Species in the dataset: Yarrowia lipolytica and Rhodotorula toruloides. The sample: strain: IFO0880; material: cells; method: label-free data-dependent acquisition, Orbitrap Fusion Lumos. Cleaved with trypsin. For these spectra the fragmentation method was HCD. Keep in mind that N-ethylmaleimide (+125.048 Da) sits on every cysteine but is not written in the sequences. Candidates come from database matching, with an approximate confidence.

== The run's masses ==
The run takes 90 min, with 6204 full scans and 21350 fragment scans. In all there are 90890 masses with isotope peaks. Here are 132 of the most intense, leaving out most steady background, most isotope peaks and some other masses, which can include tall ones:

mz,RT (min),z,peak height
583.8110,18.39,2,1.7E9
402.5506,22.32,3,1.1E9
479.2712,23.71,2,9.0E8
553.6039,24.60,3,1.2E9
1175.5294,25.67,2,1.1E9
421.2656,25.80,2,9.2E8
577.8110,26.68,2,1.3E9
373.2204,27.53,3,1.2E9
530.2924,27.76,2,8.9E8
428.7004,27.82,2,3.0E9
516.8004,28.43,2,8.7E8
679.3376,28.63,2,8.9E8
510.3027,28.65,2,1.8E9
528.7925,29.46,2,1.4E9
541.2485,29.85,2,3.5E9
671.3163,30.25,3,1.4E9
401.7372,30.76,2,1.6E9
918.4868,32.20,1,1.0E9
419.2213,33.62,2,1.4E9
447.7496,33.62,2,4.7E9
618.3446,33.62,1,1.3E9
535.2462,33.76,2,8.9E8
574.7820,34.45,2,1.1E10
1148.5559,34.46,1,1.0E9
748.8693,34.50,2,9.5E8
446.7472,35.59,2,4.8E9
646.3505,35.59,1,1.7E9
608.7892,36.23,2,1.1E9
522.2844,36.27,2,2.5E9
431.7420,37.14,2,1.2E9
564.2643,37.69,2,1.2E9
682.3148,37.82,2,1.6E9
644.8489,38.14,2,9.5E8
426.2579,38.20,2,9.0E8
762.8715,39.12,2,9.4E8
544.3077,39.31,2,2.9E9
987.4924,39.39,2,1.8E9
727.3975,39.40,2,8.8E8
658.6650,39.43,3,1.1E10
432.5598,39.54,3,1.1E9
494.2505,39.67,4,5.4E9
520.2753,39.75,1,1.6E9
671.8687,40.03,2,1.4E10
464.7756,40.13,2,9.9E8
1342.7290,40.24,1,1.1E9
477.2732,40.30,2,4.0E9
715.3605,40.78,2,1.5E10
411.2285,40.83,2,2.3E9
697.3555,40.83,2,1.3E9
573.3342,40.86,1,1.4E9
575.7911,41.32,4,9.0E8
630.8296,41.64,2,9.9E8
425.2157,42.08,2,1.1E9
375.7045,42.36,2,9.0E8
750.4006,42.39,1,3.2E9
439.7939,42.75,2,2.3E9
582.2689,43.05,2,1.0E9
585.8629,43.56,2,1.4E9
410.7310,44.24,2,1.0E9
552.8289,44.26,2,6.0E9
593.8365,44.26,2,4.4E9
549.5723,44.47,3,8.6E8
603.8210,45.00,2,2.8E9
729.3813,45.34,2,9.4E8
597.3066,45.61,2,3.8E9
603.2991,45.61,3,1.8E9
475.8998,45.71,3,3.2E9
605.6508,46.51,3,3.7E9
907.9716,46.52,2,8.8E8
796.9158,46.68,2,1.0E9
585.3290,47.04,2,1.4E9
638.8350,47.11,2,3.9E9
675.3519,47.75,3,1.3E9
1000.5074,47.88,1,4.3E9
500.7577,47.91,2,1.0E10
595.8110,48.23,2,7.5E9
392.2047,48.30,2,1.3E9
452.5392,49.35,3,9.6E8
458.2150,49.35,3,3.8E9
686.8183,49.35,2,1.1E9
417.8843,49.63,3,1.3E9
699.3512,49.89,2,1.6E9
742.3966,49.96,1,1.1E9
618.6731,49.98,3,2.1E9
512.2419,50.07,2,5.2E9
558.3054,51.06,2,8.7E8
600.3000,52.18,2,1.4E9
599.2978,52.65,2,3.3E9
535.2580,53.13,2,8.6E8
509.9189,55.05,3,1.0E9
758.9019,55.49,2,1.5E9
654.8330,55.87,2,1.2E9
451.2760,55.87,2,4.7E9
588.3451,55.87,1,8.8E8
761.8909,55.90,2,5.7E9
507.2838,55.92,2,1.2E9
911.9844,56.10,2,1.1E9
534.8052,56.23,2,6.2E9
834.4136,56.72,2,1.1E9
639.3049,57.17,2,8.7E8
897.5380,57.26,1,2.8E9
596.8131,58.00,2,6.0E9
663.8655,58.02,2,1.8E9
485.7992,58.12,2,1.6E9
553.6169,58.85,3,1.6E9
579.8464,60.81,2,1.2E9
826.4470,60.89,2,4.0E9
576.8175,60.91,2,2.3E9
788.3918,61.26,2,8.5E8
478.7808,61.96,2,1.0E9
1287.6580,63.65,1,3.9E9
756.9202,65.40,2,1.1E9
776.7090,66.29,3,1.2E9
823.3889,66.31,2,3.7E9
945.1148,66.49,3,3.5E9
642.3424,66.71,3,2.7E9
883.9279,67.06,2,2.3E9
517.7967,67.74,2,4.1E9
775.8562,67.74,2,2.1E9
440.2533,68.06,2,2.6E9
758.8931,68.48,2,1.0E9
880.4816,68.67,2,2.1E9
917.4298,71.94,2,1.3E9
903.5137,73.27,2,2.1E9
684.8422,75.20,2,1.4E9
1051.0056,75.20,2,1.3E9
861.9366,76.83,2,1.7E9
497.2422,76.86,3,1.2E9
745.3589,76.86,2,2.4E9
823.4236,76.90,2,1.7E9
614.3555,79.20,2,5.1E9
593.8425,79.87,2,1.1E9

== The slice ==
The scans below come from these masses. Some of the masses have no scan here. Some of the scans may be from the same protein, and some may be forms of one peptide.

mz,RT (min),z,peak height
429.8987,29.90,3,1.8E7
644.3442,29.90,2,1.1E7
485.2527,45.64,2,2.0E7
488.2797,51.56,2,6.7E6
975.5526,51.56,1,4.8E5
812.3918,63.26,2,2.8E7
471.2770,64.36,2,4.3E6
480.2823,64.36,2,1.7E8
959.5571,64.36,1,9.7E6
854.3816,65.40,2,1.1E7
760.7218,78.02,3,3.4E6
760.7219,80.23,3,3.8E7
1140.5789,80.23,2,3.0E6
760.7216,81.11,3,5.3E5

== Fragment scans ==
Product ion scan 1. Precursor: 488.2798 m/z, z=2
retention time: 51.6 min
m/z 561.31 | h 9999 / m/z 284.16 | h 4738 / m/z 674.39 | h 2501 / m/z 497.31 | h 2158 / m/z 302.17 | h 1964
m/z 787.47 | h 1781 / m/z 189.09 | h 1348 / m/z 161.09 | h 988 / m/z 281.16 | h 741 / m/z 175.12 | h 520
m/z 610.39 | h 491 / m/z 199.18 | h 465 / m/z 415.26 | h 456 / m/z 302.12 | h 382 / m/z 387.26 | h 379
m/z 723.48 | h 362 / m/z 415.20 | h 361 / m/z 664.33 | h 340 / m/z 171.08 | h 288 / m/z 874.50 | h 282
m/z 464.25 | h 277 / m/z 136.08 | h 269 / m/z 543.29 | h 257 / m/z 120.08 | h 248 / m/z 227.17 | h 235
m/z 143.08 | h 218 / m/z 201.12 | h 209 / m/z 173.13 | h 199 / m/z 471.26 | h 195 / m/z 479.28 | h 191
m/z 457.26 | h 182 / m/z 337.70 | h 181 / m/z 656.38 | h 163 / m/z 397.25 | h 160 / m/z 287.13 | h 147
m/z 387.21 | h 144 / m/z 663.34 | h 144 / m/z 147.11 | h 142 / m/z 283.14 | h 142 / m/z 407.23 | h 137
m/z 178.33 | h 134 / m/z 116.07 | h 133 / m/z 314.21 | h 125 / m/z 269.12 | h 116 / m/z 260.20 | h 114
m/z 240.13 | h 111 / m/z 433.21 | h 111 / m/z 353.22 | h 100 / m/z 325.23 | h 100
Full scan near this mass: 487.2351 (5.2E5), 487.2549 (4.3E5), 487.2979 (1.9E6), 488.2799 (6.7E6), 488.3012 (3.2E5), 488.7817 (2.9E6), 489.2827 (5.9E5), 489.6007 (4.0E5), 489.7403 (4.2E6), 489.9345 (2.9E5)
Candidates, best first: {"TSLLPGM(ox)LK": "99%"}
From: phenylalanine--tRNA ligase (FGENESH: predicted gene_3.437, A0A0K3CC46)
Identified fragments:
- 561.31: y5
- 284.16: b3-H2O
- 674.39: y6
- 497.31: y5-CH4SO
- 302.17: b3
- 787.47: y7
- 189.09: b2
- 161.09: a2
- 281.16: y5++
- 610.39: y6-CH4SO
- 199.18: internal-LL-CO
- 415.26: b4
- 302.12: internal-PGM(ox)
- 387.26: a4
- 723.48: y7-CH4SO
- 415.20: internal-LPGM(ox)
- 171.08: b2-H2O
- 874.50: y8
- 464.25: y4
- 227.17: internal-LL
- 201.12: internal-SL
- 173.13: internal-SL-CO
- 337.70: y6++
- 397.25: b4-H2O
- 147.11: y1
- 407.23: y3
- 314.21: internal-SLL
- 260.20: y2

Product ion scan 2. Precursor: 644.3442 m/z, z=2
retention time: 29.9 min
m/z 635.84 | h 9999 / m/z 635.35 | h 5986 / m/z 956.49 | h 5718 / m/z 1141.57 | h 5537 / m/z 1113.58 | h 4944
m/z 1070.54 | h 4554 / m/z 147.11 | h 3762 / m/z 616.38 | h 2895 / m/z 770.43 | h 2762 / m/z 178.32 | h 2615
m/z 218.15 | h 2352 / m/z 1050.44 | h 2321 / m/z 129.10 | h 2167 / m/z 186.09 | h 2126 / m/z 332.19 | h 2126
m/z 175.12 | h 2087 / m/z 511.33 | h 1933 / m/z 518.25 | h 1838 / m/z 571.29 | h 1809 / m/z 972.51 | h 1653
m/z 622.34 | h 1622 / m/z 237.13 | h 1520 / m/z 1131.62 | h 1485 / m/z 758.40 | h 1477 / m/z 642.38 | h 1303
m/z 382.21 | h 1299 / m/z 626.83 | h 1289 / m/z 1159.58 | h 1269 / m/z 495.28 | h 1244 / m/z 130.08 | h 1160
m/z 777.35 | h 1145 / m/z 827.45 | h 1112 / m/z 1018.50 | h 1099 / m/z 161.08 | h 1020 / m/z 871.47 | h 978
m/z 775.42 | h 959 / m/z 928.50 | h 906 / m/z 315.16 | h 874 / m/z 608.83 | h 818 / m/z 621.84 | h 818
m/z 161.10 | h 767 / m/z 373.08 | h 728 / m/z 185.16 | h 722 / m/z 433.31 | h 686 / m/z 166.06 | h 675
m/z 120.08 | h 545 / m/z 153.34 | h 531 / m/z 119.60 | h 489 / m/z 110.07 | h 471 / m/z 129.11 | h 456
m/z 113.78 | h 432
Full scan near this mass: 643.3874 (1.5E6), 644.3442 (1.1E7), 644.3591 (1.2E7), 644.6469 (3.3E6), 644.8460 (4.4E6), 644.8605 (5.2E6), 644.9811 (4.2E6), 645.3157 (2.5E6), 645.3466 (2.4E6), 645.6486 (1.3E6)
Candidates, best first: {"IRLQMQGENAK": "99%"}
From: Mitochondrial aspartate-glutamate transporter AGC1 (FGENESH: predicted gene_9.465, A0A0K3CJZ1)
Identified fragments:
- 635.84: p-NH3++
- 635.35: p-H2O++
- 956.49: b8
- 1141.57: b10
- 1113.58: a10
- 1070.54: b9
- 147.11: y1
- 770.43: b6
- 218.15: y2
- 129.10: y1-H2O
- 186.09: internal-QG
- 332.19: y3
- 511.33: b4
- 518.25: y5
- 571.29: b10++
- 642.38: b5
- 130.08: y1-NH3
- 777.35: y7
- 827.45: b7
- 1018.50: y9
- 928.50: a8
- 315.16: y3-NH3

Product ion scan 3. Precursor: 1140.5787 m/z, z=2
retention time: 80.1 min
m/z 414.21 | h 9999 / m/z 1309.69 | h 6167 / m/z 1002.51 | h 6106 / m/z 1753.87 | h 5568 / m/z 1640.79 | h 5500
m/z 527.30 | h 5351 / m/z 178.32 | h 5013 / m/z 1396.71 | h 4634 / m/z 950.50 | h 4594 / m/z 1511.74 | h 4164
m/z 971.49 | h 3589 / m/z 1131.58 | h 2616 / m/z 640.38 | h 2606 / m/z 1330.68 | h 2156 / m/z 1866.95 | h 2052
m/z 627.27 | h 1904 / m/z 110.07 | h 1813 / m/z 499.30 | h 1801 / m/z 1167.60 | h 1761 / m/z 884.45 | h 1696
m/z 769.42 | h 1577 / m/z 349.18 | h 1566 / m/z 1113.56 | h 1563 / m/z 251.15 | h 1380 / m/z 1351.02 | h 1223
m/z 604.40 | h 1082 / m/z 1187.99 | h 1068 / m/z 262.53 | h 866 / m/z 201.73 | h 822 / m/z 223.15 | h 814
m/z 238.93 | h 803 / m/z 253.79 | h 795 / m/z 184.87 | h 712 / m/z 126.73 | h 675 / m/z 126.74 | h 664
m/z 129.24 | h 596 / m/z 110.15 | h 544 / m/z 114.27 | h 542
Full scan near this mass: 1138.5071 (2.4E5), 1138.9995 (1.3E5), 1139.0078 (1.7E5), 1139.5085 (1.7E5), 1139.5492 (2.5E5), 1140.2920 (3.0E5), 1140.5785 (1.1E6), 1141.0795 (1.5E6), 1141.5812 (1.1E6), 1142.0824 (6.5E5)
Candidates, best first: {"YLHIIEDSPVYPIIYDSSR": "99%"}
From: phenylalanine--tRNA ligase (FGENESH: predicted gene_3.437, A0A0K3CC46)
Identified fragments:
- 414.21: b3
- 1309.69: y11
- 1002.51: y17++
- 1753.87: y15
- 1640.79: y14
- 527.30: b4
- 1396.71: y12
- 950.50: y8
- 1511.74: y13
- 971.49: b8
- 1131.58: p-H2O++
- 640.38: b5
- 1330.68: b11
- 1866.95: y16
- 627.27: y5
- 110.07: immonium H
- 499.30: a4
- 1167.60: b10
- 884.45: b7
- 769.42: b6
- 349.18: y3
- 1113.56: y9
- 251.15: internal-LH
- 223.15: internal-LH-CO

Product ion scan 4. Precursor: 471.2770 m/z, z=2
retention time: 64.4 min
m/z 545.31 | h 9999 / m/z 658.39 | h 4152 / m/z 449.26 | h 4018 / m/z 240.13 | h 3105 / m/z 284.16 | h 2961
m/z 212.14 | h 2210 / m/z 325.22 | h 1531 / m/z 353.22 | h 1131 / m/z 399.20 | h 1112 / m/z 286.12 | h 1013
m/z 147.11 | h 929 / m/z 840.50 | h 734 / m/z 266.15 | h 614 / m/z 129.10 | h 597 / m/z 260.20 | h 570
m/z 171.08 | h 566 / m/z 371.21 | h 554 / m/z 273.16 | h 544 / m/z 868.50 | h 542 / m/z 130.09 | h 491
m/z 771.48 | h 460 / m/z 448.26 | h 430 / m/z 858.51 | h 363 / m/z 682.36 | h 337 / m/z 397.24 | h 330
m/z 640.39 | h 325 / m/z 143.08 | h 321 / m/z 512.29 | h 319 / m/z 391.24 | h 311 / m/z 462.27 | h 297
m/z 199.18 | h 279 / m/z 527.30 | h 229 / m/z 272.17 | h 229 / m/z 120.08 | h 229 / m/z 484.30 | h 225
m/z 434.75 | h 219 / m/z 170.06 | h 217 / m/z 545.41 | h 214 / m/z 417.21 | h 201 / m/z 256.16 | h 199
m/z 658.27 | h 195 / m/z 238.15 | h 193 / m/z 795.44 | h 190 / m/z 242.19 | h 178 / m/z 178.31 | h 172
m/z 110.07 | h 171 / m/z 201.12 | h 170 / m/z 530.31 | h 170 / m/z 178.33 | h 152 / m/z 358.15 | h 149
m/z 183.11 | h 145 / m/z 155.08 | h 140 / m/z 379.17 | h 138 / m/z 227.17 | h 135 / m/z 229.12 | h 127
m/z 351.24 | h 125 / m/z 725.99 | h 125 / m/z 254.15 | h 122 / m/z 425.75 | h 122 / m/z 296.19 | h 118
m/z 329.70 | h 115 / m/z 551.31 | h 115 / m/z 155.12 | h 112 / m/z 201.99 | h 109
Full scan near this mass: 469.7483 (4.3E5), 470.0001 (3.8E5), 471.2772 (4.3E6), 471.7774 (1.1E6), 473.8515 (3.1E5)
Candidates, best first: {"T(-h2o)SLLPGMLK": "70%", "TS(-h2o)LLPGMLK": "20%"}
The peaks do not settle the modification site.
From: phenylalanine--tRNA ligase (FGENESH: predicted gene_3.437, A0A0K3CC46)
Identified fragments for the first candidate:
- 545.31: y5
- 658.39: y6
- 284.16: b3
- 399.20: internal-LPGM
- 286.12: internal-PGM
- 147.11: y1
- 840.50: y8-H2O
- 266.15: b3-H2O
- 129.10: y1-H2O
- 260.20: y2
- 171.08: b2
- 273.16: y5++
- 130.09: y1-NH3
- 771.48: y7
- 448.26: y4
- 858.51: y8
- 682.36: b7
- 397.24: b4
- 143.08: a2
- 391.24: y3
- 462.27: p-H2O++
- 199.18: internal-LL-CO
- 256.16: a3
- 795.44: b8
- 242.19: y2-H2O
- 201.12: internal-SL
- 183.11: internal-SL-H2O
- 155.08: internal-PG
- 227.17: internal-LL
- 329.70: y6++
- 551.31: b6

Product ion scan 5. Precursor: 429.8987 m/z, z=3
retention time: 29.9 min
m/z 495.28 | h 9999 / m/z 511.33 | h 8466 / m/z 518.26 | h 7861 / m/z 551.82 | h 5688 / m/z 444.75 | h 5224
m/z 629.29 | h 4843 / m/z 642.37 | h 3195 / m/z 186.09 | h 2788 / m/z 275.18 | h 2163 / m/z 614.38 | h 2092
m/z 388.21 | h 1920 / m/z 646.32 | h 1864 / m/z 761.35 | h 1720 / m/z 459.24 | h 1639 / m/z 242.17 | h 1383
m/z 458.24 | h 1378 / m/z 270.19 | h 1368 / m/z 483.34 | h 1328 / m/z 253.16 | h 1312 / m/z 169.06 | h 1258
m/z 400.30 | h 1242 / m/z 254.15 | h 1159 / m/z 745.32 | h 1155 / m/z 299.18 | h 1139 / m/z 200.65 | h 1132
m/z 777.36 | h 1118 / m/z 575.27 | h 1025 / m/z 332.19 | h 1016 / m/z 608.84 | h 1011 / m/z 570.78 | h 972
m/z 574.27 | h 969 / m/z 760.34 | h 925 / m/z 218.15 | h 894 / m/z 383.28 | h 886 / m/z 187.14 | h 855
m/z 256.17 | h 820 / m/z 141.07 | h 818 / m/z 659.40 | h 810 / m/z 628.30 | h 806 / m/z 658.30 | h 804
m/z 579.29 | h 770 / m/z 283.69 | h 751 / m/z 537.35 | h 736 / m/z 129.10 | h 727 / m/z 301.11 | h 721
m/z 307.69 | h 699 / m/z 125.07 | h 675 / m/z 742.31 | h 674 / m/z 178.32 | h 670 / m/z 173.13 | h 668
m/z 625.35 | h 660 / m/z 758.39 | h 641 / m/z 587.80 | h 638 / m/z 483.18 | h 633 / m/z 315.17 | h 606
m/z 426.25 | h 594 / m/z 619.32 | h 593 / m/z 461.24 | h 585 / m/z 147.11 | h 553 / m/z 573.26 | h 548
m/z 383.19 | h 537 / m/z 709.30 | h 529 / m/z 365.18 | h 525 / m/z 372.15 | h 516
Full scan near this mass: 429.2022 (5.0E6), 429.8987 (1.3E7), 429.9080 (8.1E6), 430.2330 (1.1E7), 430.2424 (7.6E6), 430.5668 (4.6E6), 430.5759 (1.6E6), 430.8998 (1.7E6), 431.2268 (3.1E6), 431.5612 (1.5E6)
The same neutral mass as scan 2, at another charge and at about the same time. Shared peaks include scan 2's b4, b5, y1, y2, y3, y5 and y7.
Candidates, best first: {"IRLQMQGENAK": "99%"}
From: Mitochondrial aspartate-glutamate transporter AGC1 (FGENESH: predicted gene_9.465, A0A0K3CJZ1)
Identified fragments:
- 511.33: b4
- 518.26: y5
- 629.29: y6-NH3
- 642.37: b5
- 614.38: a5
- 646.32: y6
- 270.19: b2
- 483.34: a4
- 253.16: b2-NH3
- 777.36: y7
- 332.19: y3
- 218.15: y2
- 383.28: b3
- 256.17: b4++
- 628.30: y6-H2O
- 579.29: y10-NH3++
- 129.10: y1-H2O
- 301.11: internal-GEN
- 625.35: b5-NH3
- 587.80: y10++
- 315.17: y3-NH3
- 461.24: y4
- 147.11: y1
- 372.15: internal-GENA

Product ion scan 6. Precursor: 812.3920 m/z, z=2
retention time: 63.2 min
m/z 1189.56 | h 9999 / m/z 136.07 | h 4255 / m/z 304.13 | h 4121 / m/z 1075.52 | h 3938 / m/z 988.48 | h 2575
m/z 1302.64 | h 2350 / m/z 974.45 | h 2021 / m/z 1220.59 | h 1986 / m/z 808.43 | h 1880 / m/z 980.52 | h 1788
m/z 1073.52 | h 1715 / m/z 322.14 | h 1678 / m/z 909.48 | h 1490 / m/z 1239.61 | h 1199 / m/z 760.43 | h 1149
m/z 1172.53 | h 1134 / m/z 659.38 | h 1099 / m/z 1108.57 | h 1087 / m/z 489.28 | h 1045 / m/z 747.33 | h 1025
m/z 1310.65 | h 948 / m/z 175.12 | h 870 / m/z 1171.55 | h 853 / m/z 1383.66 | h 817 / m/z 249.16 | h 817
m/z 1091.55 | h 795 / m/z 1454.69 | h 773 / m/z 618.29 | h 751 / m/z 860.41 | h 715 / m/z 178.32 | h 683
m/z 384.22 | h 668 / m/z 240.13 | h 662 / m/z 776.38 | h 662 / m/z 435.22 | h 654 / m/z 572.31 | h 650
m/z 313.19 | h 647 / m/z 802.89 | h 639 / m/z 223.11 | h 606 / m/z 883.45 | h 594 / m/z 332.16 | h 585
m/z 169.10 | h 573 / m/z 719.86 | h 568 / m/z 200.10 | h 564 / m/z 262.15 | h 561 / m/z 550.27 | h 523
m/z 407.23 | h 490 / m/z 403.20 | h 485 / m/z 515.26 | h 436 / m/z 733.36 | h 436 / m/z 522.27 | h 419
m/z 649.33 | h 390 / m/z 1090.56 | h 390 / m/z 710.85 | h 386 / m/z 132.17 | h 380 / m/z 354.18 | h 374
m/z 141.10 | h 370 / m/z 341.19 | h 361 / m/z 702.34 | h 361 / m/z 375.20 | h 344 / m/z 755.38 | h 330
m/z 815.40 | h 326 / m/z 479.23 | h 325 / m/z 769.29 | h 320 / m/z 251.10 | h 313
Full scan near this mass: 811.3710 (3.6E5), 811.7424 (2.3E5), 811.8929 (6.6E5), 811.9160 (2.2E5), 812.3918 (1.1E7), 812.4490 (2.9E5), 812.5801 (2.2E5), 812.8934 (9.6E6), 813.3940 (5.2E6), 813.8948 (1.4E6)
Candidates, best first: {"ASYINSCTGLNLSR": "99%"}
From: phenylalanine--tRNA ligase (FGENESH: predicted gene_3.437, A0A0K3CC46)
Identified fragments:
- 1189.56: y10
- 136.07: immonium Y
- 304.13: b3-H2O
- 1075.52: y9
- 988.48: y8
- 1302.64: y11
- 322.14: b3
- 760.43: y7
- 1172.53: y10-NH3
- 659.38: y6
- 489.28: y4
- 175.12: y1
- 1171.55: y10-H2O
- 618.29: b6-H2O
- 435.22: b4
- 223.11: internal-SY-CO
- 262.15: y2
- 407.23: a4
- 733.36: y12++
- 251.10: internal-SY
Further peaks fit a co-eluting peptide: APAYFVNLEGEAADR (2+, m/z 811.89): b2 169.10, b3 240.13, b4 403.20, b5 550.27, b6 649.33, y7 747.33, y8 860.41, y9 974.45, y10 1073.52, y11 1220.59, y13 1454.69

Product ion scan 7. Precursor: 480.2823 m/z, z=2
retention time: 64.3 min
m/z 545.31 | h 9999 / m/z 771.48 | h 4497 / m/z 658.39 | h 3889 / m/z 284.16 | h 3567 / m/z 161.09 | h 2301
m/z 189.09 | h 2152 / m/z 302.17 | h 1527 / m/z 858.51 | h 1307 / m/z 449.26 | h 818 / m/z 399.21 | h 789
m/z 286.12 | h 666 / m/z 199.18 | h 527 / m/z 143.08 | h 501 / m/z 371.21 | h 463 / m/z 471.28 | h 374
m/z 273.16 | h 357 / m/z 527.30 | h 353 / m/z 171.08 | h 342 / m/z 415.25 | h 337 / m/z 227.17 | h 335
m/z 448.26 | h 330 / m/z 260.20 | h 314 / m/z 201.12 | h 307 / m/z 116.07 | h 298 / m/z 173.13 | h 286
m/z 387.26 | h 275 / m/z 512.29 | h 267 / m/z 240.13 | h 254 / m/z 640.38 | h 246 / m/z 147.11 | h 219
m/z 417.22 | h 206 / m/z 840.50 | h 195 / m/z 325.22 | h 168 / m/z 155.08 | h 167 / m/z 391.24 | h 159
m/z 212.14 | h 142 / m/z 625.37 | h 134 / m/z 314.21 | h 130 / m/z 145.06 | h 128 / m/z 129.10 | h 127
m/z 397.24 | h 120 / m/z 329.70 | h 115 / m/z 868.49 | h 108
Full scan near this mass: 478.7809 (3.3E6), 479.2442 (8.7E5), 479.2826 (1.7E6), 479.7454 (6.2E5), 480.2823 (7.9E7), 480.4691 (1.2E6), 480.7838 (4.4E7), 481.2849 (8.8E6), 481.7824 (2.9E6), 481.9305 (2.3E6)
Against scan 1, this peptide measures about 16.00 Da lighter. Shared peaks include that scan's b2, b3, b4, y1 and y2. Shifted by that mass, divided by the ion's charge: that scan's y3 to 391.24, y4 to 448.26, y5 to 545.31, y5++ to 273.16, y6 to 658.39.
Candidates, best first: {"TSLLPGMLK": "99%"}
From: phenylalanine--tRNA ligase (FGENESH: predicted gene_3.437, A0A0K3CC46)
Identified fragments:
- 545.31: y5
- 771.48: y7
- 658.39: y6
- 284.16: b3-H2O
- 161.09: a2
- 189.09: b2
- 302.17: b3
- 858.51: y8
- 399.21: internal-LPGM
- 286.12: internal-PGM
- 199.18: internal-LL-CO
- 471.28: p-H2O++
- 273.16: y5++
- 171.08: b2-H2O
- 415.25: b4
- 227.17: internal-LL
- 448.26: y4
- 260.20: y2
- 201.12: internal-SL
- 173.13: internal-SL-CO
- 387.26: a4
- 147.11: y1
- 840.50: y8-H2O
- 155.08: internal-PG
- 391.24: y3
- 314.21: internal-SLL
- 129.10: y1-H2O
- 397.24: b4-H2O
- 329.70: y6++

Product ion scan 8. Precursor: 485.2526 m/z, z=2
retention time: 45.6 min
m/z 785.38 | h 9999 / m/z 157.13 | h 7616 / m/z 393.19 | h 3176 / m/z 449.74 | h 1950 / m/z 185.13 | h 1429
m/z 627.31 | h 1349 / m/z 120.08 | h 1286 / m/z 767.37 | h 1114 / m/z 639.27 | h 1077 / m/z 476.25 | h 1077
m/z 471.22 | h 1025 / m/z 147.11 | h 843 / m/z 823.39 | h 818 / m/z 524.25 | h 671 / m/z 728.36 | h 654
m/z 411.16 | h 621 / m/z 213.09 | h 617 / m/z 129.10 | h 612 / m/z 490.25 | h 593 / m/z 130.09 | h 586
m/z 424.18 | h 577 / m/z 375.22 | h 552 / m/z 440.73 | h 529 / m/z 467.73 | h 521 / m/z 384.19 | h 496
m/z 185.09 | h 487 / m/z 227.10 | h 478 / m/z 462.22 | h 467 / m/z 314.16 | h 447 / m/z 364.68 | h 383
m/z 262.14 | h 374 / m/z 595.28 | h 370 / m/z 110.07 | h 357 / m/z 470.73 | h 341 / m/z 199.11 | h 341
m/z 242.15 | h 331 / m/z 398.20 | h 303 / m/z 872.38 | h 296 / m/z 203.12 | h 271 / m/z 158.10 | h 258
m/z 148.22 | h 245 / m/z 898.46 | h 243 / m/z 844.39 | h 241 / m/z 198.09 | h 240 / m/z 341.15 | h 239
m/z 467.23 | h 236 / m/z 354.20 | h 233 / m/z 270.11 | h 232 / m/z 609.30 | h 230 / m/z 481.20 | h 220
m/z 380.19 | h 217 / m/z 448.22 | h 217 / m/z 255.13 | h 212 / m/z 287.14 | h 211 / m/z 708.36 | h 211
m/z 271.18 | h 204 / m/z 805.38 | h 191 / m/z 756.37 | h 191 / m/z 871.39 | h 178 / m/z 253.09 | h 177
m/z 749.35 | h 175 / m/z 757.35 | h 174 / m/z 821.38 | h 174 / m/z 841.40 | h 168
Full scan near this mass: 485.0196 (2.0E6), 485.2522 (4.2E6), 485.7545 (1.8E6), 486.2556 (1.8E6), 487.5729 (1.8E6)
Candidates, best first: {"AIGTHDLDK": "99%"}
From: phenylalanine--tRNA ligase (FGENESH: predicted gene_3.437, A0A0K3CC46)
Identified fragments:
- 785.38: y7
- 157.13: a2
- 393.19: y7++
- 449.74: y8++
- 185.13: b2
- 627.31: y5
- 767.37: y7-H2O
- 476.25: p-H2O++
- 147.11: y1
- 823.39: b8
- 728.36: y6
- 411.16: internal-GTHD
- 129.10: y1-H2O
- 490.25: y4
- 130.09: y1-NH3
- 375.22: y3
- 440.73: y8-H2O++
- 384.19: y7-H2O++
- 314.16: y5++
- 364.68: y6++
- 262.14: y2
- 595.28: b6
- 110.07: immonium H
- 242.15: b3
- 898.46: y8
- 609.30: y5-H2O
- 481.20: internal-HDLD
- 708.36: b7
- 805.38: b8-H2O
- 253.09: internal-HD

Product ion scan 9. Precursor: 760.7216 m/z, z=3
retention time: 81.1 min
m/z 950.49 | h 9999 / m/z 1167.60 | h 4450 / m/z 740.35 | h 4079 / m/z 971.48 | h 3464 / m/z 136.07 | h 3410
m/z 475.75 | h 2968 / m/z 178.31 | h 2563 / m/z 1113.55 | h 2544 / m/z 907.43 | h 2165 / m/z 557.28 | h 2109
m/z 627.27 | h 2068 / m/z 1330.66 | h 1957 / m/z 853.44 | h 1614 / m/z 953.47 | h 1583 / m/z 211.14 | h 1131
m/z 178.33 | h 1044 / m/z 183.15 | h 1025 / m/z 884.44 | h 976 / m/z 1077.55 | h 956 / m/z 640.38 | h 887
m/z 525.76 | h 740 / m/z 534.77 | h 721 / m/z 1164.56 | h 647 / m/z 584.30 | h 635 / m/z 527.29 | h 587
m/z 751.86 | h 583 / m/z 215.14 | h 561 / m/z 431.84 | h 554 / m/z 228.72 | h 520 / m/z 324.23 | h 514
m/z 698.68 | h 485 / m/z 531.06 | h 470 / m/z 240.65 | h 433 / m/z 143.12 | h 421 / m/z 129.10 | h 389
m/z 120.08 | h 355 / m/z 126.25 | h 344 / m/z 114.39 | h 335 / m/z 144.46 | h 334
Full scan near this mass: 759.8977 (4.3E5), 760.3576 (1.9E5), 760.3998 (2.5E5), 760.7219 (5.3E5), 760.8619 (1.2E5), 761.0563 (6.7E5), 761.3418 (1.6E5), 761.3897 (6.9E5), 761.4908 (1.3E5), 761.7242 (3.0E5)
Same neutral mass as scan 3, in a different charge state. Shared peaks include that scan's b5, b7, b8, b10, b11, y5, y8 and y9.
Candidates, best first: {"YLHIIEDSPVYPIIYDSSR": "99%"}
From: phenylalanine--tRNA ligase (FGENESH: predicted gene_3.437, A0A0K3CC46)
Identified fragments:
- 950.49: y8
- 1167.60: b10
- 740.35: y6
- 971.48: b8
- 136.07: immonium Y
- 475.75: y8++
- 1113.55: y9
- 557.28: y9++
- 627.27: y5
- 1330.66: b11
- 853.44: y7
- 953.47: b8-H2O
- 211.14: internal-PI
- 183.15: internal-PI-CO
- 884.44: b7
- 640.38: b5
- 525.76: b9-H2O++
- 534.77: b9++
- 584.30: b10++
- 527.29: b4

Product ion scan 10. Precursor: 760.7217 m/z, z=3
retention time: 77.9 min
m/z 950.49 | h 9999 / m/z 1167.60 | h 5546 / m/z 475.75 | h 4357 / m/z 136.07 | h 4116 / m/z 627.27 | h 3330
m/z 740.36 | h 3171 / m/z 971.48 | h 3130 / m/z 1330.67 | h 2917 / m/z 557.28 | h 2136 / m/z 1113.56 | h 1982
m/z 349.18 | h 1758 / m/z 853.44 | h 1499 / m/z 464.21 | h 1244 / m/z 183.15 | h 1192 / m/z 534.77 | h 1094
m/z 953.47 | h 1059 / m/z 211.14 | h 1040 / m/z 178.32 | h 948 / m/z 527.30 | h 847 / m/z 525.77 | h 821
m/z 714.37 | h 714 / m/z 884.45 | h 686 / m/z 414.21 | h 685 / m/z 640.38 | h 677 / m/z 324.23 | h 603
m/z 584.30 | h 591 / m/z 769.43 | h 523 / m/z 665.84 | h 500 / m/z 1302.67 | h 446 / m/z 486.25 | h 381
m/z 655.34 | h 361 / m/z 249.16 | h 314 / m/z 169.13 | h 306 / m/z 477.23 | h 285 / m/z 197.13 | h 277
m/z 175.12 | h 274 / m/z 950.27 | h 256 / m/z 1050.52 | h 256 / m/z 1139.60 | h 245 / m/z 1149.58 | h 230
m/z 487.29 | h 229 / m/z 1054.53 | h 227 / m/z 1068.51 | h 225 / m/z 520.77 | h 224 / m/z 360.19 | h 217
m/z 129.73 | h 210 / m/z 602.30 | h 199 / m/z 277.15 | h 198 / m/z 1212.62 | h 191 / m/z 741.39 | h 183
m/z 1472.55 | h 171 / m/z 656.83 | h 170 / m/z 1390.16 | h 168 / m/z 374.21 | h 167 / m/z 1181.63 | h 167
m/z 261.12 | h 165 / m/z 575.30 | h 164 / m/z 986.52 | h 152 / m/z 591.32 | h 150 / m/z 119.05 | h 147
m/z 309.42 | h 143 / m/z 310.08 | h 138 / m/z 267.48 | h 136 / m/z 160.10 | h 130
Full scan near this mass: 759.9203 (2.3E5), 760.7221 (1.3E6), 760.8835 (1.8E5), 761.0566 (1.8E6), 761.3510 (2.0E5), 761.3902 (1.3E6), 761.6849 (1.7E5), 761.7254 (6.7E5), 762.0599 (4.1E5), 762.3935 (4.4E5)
The same precursor as scan 9, but 3 min earlier. The peaks in common include that scan's b11, y5, y6, y7, y8, y8++, y9 and y9++.
Candidates, best first: {"YLHIIEDSPVYPIIYDSSR": "99%"}
From: phenylalanine--tRNA ligase (FGENESH: predicted gene_3.437, A0A0K3CC46)
Identified fragments:
- 950.49: y8
- 1167.60: b10
- 475.75: y8++
- 136.07: immonium Y
- 627.27: y5
- 740.36: y6
- 971.48: b8
- 1330.67: b11
- 557.28: y9++
- 1113.56: y9
- 349.18: y3
- 853.44: y7
- 464.21: y4
- 183.15: internal-PI-CO
- 534.77: b9++
- 953.47: b8-H2O
- 211.14: internal-PI
- 527.30: b4
- 525.77: b9-H2O++
- 714.37: b12++
- 884.45: b7
- 414.21: b3
- 640.38: b5
- 324.23: internal-PII
- 584.30: b10++
- 769.43: b6
- 665.84: b11++
- 1302.67: a11
- 486.25: b8++
- 655.34: y11++
- 249.16: a2
- 169.13: internal-PV-CO
- 477.23: b8-H2O++
- 197.13: internal-PV
- 175.12: y1
- 1050.52: b9-H2O
- 1139.60: a10
- 1149.58: b10-H2O
- 487.29: internal-YPII
- 360.19: internal-PVY
- 277.15: b2
- 1212.62: y10
- 656.83: b11-H2O++
- 374.21: internal-YPI
- 261.12: internal-YP
- 575.30: b10-H2O++

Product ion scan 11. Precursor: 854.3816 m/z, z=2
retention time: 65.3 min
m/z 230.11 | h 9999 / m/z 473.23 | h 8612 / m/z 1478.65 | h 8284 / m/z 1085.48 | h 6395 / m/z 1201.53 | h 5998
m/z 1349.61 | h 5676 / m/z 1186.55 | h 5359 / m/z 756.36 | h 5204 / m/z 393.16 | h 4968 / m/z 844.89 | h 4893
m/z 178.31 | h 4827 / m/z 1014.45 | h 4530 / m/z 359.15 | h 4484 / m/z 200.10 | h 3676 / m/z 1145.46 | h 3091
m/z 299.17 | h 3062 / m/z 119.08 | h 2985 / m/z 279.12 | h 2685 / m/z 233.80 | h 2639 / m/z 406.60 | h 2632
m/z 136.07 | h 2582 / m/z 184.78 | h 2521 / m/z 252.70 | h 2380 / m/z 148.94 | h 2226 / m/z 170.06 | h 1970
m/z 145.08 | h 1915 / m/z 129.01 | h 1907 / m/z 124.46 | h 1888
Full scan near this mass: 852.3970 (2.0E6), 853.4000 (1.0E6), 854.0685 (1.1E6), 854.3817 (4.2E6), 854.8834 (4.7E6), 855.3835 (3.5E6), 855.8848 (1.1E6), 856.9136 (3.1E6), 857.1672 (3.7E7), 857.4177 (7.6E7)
Candidates, best first: {"TQEYTAEEMMALYK": "90%"}
From: phenylalanine--tRNA ligase (FGENESH: predicted gene_3.437, A0A0K3CC46)
Identified fragments:
- 230.11: b2
- 1478.65: y12
- 1085.48: y9
- 1349.61: y11
- 1186.55: y10
- 1014.45: y8
- 359.15: b3
- 136.07: immonium Y

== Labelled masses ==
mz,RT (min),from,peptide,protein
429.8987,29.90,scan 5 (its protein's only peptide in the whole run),IRLQMQGENAK,Mitochondrial aspartate-glutamate transporter AGC1 (A0A0K3CJZ1) (rests on one peptide)
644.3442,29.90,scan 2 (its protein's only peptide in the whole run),IRLQMQGENAK,Mitochondrial aspartate-glutamate transporter AGC1 (A0A0K3CJZ1) (rests on one peptide)
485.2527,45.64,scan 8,AIGTHDLDK,phenylalanine--tRNA ligase (A0A0K3CC46)
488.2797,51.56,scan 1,TSLLPGM(ox)LK,phenylalanine--tRNA ligase (A0A0K3CC46)
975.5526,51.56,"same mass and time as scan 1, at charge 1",TSLLPGM(ox)LK,phenylalanine--tRNA ligase (A0A0K3CC46)
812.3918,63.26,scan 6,ASYINSCTGLNLSR,phenylalanine--tRNA ligase (A0A0K3CC46)
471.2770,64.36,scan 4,T(-h2o)SLLPGMLK (site uncertain),phenylalanine--tRNA ligase (A0A0K3CC46)
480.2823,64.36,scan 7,TSLLPGMLK,phenylalanine--tRNA ligase (A0A0K3CC46)
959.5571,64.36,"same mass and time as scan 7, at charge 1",TSLLPGMLK,phenylalanine--tRNA ligase (A0A0K3CC46)
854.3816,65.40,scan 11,TQEYTAEEMMALYK,phenylalanine--tRNA ligase (A0A0K3CC46)
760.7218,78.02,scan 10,YLHIIEDSPVYPIIYDSSR,phenylalanine--tRNA ligase (A0A0K3CC46)
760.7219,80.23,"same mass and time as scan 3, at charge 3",YLHIIEDSPVYPIIYDSSR,phenylalanine--tRNA ligase (A0A0K3CC46)
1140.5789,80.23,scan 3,YLHIIEDSPVYPIIYDSSR,phenylalanine--tRNA ligase (A0A0K3CC46)
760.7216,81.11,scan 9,YLHIIEDSPVYPIIYDSSR,phenylalanine--tRNA ligase (A0A0K3CC46)

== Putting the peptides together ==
- Scans 1, 3, 4, 6, 7, 8, 9, 10 and 11: 5 peptides of phenylalanine--tRNA ligase (FGENESH: predicted gene_3.437, A0A0K3CC46). These scans cover residues 594-602, 626-639, 647-665, 753-766 and 911-919 of its 1136 residues.